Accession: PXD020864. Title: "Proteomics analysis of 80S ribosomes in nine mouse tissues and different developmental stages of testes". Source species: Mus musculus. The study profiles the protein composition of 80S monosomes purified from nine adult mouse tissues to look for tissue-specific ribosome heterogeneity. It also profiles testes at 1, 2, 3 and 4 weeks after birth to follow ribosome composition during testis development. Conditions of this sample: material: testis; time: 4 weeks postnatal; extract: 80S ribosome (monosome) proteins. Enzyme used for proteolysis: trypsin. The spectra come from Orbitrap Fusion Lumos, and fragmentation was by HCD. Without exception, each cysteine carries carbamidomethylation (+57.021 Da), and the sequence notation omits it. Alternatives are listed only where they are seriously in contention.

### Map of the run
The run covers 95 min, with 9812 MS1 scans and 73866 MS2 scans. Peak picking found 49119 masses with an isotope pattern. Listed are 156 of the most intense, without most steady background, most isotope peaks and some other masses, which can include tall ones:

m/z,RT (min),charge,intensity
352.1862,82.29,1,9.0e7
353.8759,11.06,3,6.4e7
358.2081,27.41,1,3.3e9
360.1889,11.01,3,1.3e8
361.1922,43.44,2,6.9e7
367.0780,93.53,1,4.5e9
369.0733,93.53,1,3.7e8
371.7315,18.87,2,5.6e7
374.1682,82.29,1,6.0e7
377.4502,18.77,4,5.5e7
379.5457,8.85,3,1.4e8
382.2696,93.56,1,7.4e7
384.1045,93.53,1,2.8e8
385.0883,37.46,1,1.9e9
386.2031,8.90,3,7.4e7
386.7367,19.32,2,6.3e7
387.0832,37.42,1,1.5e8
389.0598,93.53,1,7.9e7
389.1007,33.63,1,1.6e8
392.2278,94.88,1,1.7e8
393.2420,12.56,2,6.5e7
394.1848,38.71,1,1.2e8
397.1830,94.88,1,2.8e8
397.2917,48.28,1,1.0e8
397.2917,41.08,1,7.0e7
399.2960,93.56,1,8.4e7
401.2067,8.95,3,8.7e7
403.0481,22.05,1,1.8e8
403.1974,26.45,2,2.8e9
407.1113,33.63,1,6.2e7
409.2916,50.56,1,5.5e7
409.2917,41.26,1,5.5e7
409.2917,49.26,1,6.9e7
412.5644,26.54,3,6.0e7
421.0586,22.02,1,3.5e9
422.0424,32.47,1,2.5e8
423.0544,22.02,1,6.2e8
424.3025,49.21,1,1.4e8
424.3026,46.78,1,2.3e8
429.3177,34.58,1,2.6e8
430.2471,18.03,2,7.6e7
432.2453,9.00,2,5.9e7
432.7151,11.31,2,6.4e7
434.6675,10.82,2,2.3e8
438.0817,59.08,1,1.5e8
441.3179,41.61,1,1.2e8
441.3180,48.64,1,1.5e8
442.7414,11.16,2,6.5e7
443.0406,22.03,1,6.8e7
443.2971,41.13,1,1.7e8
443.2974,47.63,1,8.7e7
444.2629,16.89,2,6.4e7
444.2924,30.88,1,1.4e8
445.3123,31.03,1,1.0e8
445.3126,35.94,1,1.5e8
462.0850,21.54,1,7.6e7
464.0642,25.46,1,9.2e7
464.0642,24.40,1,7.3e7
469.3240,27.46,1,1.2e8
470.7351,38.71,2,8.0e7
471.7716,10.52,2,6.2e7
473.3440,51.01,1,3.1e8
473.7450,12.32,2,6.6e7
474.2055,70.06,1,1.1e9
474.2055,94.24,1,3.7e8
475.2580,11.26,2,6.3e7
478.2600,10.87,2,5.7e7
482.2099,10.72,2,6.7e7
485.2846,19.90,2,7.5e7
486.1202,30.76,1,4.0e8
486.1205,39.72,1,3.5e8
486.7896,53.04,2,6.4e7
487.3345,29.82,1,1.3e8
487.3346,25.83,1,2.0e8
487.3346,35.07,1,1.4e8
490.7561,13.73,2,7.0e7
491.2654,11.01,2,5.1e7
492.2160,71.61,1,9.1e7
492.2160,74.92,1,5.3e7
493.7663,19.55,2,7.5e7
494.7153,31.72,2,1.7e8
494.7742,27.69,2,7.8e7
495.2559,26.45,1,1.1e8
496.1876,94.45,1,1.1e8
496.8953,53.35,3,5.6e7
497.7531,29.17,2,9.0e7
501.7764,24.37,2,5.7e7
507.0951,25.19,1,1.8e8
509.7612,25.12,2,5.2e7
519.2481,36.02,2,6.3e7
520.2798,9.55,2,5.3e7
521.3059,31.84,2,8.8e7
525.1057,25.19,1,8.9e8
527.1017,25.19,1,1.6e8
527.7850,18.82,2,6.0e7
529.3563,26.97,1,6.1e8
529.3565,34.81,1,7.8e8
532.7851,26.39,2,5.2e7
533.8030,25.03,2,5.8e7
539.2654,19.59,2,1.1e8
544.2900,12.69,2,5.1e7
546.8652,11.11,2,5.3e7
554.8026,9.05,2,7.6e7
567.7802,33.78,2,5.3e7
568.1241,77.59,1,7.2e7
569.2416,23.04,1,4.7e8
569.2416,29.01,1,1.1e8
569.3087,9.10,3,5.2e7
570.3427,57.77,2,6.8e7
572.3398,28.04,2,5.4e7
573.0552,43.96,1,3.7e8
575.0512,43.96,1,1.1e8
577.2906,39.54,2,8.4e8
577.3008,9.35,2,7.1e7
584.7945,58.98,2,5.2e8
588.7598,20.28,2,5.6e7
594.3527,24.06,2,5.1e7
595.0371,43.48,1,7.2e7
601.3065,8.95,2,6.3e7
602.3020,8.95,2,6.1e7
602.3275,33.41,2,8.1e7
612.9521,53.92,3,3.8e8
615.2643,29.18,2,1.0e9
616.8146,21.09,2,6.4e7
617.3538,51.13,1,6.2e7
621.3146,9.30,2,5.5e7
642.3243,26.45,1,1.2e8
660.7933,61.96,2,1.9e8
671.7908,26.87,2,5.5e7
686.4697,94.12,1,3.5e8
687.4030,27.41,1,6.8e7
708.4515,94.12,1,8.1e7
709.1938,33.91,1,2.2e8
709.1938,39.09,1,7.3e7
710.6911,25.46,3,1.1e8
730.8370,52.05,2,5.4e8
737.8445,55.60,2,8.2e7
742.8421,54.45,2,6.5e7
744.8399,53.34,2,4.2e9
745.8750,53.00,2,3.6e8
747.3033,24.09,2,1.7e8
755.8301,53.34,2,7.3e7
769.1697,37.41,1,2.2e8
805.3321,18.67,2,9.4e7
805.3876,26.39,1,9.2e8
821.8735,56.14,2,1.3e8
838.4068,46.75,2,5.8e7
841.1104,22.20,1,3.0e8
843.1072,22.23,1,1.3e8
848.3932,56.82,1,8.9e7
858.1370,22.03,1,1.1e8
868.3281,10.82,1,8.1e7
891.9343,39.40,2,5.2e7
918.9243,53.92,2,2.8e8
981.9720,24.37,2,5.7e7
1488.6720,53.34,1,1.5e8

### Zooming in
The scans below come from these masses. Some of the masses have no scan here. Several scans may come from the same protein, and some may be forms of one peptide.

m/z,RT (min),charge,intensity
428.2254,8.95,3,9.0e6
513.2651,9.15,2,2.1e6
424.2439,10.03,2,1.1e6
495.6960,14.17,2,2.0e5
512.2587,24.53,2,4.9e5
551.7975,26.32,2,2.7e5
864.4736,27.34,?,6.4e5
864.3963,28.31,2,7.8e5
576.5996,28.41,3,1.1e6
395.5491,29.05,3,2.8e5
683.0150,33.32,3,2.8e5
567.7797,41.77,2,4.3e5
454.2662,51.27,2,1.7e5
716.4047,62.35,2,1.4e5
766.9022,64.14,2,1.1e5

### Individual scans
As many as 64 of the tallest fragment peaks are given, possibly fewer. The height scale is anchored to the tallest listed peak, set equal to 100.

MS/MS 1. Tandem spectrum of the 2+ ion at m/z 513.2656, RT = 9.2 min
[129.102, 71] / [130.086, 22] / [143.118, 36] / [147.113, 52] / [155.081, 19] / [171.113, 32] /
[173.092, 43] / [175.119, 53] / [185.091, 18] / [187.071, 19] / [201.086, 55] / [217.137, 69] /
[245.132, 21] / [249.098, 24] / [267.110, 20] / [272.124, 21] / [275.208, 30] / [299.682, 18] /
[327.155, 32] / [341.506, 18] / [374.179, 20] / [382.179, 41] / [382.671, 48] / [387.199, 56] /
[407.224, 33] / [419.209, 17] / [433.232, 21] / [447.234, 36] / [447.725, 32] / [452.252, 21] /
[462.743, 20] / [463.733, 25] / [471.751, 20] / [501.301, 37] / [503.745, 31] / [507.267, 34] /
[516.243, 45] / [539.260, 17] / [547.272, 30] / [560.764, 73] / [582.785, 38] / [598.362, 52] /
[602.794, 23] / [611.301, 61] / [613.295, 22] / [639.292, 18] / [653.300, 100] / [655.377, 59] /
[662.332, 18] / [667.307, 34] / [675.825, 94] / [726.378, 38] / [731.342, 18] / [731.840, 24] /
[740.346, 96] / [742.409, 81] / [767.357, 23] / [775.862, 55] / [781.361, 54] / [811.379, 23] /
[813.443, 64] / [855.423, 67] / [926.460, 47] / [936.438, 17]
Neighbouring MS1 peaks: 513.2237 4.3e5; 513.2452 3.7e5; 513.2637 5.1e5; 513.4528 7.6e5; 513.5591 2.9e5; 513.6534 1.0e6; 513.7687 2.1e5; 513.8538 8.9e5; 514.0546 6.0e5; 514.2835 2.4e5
Assignments: 129.102 is y1-H2O, 855.423 is y7, 147.113 is y1, 926.460 is y8, 726.378 is y6, 143.118 is a2, 171.113 is b2, 463.733 is y8++, 130.086 is y1-NH3, 613.295 is y5, 419.209 is y7-H2O++
Leading candidate: VAEIEHAEK (90%)

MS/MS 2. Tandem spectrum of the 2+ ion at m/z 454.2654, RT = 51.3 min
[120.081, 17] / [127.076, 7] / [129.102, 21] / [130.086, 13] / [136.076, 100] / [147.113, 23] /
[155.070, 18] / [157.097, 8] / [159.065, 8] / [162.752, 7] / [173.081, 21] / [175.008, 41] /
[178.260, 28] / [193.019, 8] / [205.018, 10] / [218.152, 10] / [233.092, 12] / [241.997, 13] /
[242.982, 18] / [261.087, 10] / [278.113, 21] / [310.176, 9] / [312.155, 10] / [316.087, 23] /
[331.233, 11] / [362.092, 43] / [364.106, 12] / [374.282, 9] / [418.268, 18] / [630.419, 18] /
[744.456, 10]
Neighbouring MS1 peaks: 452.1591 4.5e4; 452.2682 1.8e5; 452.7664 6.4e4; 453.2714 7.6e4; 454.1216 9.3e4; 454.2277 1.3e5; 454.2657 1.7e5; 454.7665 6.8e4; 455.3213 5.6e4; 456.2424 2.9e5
Assignments: 136.076 is imm(Y), 147.113 is y1, 129.102 is y1-H2O, 278.113 is b2, 630.419 is y6, 418.268 is y4, 130.086 is y1-NH3, 331.233 is y3, 218.152 is y2, 744.456 is y7, 261.087 is b2-NH3
Leading candidate: YNVLSLAK (99%)

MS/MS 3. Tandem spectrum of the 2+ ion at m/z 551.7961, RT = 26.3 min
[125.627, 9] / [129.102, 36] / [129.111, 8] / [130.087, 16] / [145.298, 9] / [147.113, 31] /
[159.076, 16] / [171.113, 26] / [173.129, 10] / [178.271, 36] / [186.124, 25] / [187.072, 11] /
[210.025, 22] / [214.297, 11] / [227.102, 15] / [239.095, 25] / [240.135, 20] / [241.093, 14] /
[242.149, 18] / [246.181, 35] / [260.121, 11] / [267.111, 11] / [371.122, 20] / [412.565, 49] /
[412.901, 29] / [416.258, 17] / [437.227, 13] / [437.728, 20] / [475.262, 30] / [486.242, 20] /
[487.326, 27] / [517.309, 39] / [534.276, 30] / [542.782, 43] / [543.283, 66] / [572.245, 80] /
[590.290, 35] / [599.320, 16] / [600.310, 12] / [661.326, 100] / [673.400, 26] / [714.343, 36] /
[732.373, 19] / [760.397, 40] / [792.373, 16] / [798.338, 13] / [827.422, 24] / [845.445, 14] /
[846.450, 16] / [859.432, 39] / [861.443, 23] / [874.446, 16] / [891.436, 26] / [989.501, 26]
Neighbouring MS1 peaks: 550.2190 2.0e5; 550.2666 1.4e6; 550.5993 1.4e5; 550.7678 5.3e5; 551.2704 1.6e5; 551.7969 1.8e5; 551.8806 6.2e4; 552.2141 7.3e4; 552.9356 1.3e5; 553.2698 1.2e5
Assignments: 661.326 is y7, 543.283 is prec-NH3++, 760.397 is y8, 590.290 is y6, 475.262 is y5, 171.113 is b2, 989.501 is y11, 861.443 is y9, 242.149 is b3
Leading candidate: LGATVADSGVGR (99%)

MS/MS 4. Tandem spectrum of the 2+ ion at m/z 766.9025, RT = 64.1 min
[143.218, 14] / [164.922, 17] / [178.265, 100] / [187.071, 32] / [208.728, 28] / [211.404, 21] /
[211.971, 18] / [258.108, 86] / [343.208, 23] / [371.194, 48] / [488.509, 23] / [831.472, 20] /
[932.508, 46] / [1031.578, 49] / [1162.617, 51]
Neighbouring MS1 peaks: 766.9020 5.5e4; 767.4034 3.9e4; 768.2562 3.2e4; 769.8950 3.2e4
Assignments: 258.108 is b3, 1162.617 is y11, 1031.578 is y10, 371.194 is b4, 932.508 is y9, 187.071 is b2
Leading candidate: DAALMVTNDGATILK (90%)

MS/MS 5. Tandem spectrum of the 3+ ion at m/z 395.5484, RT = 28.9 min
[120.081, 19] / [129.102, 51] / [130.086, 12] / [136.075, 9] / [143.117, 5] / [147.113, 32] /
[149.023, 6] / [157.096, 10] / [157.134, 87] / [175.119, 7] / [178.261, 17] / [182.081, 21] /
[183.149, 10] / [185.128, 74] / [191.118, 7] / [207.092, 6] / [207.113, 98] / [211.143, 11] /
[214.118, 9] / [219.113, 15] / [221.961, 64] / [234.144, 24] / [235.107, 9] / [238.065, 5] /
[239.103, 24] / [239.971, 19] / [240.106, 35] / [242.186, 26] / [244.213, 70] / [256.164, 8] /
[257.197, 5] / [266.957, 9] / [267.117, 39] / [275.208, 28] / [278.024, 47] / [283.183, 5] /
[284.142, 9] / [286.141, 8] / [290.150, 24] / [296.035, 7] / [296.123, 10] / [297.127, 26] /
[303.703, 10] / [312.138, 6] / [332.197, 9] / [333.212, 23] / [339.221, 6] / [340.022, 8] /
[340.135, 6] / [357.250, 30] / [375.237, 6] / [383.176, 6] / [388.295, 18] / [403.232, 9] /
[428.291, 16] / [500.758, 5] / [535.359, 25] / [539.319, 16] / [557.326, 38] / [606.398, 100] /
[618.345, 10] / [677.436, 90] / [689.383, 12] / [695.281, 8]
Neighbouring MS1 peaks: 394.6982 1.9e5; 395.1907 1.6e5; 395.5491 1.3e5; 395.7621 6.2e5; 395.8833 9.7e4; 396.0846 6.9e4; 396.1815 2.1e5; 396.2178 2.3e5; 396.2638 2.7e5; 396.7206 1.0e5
Assignments: none
Leading candidate: no confident match

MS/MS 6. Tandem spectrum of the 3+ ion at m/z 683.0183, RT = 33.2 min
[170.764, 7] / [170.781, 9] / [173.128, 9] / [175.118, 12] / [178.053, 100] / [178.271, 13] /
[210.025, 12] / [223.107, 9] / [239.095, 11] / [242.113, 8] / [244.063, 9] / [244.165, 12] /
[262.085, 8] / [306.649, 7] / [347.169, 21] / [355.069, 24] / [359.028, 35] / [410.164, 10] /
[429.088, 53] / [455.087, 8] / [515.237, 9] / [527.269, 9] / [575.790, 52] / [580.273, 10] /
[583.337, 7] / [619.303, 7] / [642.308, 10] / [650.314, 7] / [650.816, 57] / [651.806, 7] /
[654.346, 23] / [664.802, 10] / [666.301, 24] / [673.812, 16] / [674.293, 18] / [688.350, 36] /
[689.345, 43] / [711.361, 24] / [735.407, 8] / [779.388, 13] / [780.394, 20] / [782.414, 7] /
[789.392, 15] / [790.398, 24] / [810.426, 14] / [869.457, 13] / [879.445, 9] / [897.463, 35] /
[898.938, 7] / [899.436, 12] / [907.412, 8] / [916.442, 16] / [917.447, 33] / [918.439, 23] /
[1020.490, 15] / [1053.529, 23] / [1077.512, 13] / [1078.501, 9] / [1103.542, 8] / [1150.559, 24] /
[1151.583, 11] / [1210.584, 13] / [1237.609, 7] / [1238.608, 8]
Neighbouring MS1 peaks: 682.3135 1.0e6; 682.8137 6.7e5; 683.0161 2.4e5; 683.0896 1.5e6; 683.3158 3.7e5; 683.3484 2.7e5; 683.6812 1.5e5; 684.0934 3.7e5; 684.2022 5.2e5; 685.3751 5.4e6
Assignments: 575.790 is y11++, 688.350 is b13-H2O++, 897.463 is b8, 711.361 is b6, 1150.559 is y11, 654.346 is y6, 1053.529 is y10, 810.426 is b7, 244.165 is y2, 527.269 is y10++, 879.445 is b8-H2O, 515.237 is b4, 1238.608 is y12 13C, 306.649 is b5++, 619.303 is y12++, 1237.609 is y12
Leading candidate: RCPTPVVSPPSTNPPSEPK (90%)

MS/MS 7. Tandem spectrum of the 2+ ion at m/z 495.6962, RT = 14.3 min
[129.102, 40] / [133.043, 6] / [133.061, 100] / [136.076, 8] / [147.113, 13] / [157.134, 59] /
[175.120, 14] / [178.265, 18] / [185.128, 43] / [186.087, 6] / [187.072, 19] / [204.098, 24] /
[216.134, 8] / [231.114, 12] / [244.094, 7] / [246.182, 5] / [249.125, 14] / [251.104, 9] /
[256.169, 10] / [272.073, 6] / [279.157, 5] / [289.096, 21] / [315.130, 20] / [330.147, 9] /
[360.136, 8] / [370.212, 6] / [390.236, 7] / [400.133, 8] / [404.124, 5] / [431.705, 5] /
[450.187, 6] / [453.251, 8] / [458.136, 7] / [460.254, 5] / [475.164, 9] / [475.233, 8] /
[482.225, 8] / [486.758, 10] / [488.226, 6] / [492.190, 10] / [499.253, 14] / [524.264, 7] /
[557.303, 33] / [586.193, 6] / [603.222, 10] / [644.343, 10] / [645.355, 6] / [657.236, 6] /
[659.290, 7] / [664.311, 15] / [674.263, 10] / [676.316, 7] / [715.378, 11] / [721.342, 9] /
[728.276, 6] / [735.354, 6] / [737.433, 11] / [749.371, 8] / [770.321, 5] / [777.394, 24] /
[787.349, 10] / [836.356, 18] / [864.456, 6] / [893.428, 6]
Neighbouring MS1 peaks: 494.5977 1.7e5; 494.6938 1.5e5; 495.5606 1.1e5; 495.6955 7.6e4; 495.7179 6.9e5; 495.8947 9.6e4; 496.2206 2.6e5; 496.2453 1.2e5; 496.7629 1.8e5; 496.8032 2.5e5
Assignments: none
Leading candidate: no reliable match

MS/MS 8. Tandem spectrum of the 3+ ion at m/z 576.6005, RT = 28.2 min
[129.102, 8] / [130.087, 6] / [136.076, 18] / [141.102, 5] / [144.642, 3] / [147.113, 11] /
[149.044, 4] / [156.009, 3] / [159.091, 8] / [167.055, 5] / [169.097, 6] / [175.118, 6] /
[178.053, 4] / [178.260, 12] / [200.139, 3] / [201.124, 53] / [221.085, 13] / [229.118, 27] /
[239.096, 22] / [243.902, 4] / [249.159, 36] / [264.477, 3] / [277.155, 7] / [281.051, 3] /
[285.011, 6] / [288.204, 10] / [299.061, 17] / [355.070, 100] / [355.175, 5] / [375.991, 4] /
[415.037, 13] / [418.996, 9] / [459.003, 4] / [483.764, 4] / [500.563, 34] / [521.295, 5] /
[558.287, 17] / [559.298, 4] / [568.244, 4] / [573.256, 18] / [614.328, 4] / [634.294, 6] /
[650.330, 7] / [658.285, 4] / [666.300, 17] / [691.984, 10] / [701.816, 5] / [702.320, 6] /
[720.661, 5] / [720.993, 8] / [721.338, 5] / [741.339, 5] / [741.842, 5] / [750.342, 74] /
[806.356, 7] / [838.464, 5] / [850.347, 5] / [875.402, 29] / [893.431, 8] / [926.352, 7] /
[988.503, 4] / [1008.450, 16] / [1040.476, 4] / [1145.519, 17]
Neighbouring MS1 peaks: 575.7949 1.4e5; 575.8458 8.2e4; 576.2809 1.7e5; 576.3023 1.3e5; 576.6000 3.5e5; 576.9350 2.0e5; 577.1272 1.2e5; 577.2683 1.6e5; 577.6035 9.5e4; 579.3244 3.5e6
Assignments: 750.342 is y13++, 201.124 is a2, 500.563 is y13+++, 875.402 is y8-H2O, 229.118 is b2, 573.256 is y10++, 666.300 is y11++, 1145.519 is y10, 1008.450 is y9, 147.113 is y1, 893.431 is y8, 129.102 is y1-H2O, 159.091 is imm(W), 650.330 is y6, 806.356 is y14-NH3++, 702.320 is y12++ 13C, 169.097 is PA internal, 130.087 is y1-NH3, 521.295 is y5, 741.842 is y13-NH3++, 355.175 is PAW internal, 741.339 is y13-H2O++, 701.816 is y12++, 141.102 is PA-CO internal
Leading candidate: VEPAWHDQDETSSVK (99%)

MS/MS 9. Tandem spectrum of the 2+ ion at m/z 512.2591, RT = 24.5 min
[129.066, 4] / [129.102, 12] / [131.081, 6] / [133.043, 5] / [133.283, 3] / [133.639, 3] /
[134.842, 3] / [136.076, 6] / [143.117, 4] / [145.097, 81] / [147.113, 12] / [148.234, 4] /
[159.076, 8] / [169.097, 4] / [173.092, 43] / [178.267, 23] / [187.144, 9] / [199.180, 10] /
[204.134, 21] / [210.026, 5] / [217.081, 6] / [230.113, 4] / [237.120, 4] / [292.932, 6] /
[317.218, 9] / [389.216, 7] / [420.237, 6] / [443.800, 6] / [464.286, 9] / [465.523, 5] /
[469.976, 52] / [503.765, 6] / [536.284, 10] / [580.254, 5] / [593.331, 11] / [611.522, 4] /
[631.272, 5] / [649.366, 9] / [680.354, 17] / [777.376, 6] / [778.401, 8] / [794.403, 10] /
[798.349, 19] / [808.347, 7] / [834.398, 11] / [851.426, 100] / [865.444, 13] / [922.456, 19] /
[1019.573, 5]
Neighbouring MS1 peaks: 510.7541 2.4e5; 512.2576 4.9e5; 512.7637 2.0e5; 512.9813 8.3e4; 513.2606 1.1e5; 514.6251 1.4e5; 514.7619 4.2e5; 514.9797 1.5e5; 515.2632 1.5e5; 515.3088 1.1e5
Assignments: 851.426 is y8, 145.097 is a2, 173.092 is b2, 204.134 is y2, 922.456 is y9, 680.354 is y6, 147.113 is y1, 129.102 is y1-H2O, 834.398 is y8-NH3, 593.331 is y5, 794.403 is y7, 317.218 is y3, 464.286 is y4, 217.081 is SE internal, 777.376 is y7-NH3, 230.113 is b3, 129.066 is AG internal
Leading candidate: TAGNSEFLGK (99%)

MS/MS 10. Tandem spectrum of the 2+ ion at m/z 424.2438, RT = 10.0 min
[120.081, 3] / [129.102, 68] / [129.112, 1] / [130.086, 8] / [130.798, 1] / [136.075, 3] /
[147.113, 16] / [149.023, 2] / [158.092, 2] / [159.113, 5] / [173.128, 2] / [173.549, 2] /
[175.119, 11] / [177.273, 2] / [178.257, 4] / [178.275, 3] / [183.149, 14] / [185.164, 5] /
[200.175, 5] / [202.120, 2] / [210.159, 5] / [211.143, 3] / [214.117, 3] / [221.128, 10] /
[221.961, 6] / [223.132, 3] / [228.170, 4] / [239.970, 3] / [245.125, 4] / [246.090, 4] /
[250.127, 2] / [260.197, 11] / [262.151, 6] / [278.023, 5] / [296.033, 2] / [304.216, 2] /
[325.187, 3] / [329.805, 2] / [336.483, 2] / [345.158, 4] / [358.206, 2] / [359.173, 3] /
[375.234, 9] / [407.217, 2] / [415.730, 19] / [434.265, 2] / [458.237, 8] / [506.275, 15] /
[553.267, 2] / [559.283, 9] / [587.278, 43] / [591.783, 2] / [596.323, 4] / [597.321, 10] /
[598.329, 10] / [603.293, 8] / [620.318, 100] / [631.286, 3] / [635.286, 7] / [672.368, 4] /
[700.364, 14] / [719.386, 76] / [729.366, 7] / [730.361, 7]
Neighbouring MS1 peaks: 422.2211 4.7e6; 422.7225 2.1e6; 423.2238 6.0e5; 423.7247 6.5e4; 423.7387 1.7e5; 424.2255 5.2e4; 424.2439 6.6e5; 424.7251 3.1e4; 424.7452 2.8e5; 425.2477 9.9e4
Assignments: 620.318 is y5, 719.386 is y6, 415.730 is prec-NH3++, 506.275 is y4, 175.119 is y1, 375.234 is y3, 603.293 is y5-NH3, 262.151 is y2, 200.175 is a2, 210.159 is b2-H2O, 228.170 is b2, 345.158 is VNM internal, 246.090 is NM internal, 245.125 is y2-NH3, 325.187 is b3-NH3, 211.143 is b2-NH3, 359.173 is NMI internal, 214.117 is VN internal, 358.206 is y3-NH3, 158.092 is y1-NH3, 129.112 is imm(R)
Leading candidate: KVNMISR (99%)

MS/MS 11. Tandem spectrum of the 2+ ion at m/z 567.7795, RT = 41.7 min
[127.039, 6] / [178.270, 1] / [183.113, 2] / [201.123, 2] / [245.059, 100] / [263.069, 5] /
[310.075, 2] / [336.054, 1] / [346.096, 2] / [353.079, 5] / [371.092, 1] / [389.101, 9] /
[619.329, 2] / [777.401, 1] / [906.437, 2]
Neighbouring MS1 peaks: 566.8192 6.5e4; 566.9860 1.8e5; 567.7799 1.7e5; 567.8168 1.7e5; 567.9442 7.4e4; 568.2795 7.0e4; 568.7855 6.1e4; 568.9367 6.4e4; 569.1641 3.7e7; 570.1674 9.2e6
Assignments: 619.329 is y5, 201.123 is a2, 906.437 is y8, 777.401 is y7
Leading candidate: EVESAPLMMK (90%)

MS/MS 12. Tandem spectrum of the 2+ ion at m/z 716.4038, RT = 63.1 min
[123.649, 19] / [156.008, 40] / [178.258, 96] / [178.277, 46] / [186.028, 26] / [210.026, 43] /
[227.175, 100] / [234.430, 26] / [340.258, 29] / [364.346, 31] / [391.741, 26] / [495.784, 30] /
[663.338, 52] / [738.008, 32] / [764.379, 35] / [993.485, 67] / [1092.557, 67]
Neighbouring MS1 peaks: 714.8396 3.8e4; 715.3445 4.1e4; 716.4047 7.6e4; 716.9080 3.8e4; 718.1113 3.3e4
Assignments: 227.175 is b2, 1092.557 is y9, 993.485 is y8, 663.338 is y5, 764.379 is y6, 340.258 is b3
Leading candidate: ILIVTQTPPYMR (90%)

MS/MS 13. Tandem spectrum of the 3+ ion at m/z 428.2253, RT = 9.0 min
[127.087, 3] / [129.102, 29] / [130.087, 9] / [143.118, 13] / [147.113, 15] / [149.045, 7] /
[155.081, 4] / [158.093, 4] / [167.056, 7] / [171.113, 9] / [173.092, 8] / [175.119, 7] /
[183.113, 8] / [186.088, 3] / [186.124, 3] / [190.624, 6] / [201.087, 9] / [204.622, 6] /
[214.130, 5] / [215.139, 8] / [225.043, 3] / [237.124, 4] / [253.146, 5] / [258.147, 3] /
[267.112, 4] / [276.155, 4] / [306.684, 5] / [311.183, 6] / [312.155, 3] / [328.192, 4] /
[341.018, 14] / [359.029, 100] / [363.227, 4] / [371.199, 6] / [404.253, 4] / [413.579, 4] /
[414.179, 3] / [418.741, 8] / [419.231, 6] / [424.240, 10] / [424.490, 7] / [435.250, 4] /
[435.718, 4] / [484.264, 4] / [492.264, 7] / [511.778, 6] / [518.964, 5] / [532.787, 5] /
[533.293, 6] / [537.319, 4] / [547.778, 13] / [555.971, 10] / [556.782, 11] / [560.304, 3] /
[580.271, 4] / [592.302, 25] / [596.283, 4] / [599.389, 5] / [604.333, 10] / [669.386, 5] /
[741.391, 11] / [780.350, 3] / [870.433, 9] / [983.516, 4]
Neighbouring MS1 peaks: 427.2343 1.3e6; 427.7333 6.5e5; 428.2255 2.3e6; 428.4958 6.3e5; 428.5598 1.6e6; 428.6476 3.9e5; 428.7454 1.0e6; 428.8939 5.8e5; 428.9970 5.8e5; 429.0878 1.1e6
Against scan 1, this peptide measures about 257.14 Da heavier. Shared peaks include scan 1's b2 and y1. Moved by the same mass, divided by the ion's charge: that scan's y5 to 870.433 (y7 here), y6 to 983.516 (y8 here), y8++ to 592.302 (y10++ here).
Assignments: 129.102 is y1-H2O, 592.302 is y10++, 147.113 is y1, 143.118 is a2, 547.778 is y9-H2O++, 741.391 is y6, 556.782 is y9++, 604.333 is y5, 870.433 is y7, 130.087 is y1-NH3, 171.113 is b2, 492.264 is y8++, 371.199 is y6++, 533.293 is y4, 404.253 is y3, 983.516 is y8, 435.718 is y7++, 276.155 is y2, 258.147 is y2-H2O
Leading candidate: VAEIEHAEKEK (99%)

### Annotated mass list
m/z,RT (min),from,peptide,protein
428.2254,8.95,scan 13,VAEIEHAEKEK,Cct2
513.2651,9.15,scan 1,VAEIEHAEK,Cct2
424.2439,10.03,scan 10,KVNMISR,Larp1
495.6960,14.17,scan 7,not assigned,-
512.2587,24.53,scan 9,TAGNSEFLGK,Eif4g2
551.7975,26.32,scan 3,LGATVADSGVGR,Wnk1
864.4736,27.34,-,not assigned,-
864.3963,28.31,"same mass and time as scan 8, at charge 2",VEPAWHDQDETSSVK,Larp1
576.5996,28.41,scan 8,VEPAWHDQDETSSVK,Larp1
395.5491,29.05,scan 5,not assigned,-
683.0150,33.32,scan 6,RCPTPVVSPPSTNPPSEPK,Ly6k
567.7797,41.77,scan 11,EVESAPLMMK,Acrbp
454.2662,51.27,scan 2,YNVLSLAK,Acrbp
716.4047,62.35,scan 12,ILIVTQTPPYMR,Larp1
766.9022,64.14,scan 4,DAALMVTNDGATILK,Cct2

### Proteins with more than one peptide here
- Scans 1, 4 and 13: 3 peptides of T-complex protein 1 subunit beta (Cct2, P80314). These scans cover residues 58-72 and 264-274 of its 535 residues.
- Scans 2 and 11: 2 peptides of Acrosin-binding protein (Acrbp, Q3V140). These scans cover residues 273-282 and 512-519 of its 540 residues.
- Scans 8, 10 and 12: 3 peptides of La-related protein 1 (Larp1, Q6ZQ58). These scans cover residues 287-301, 620-631 and 688-694 of its 1072 residues.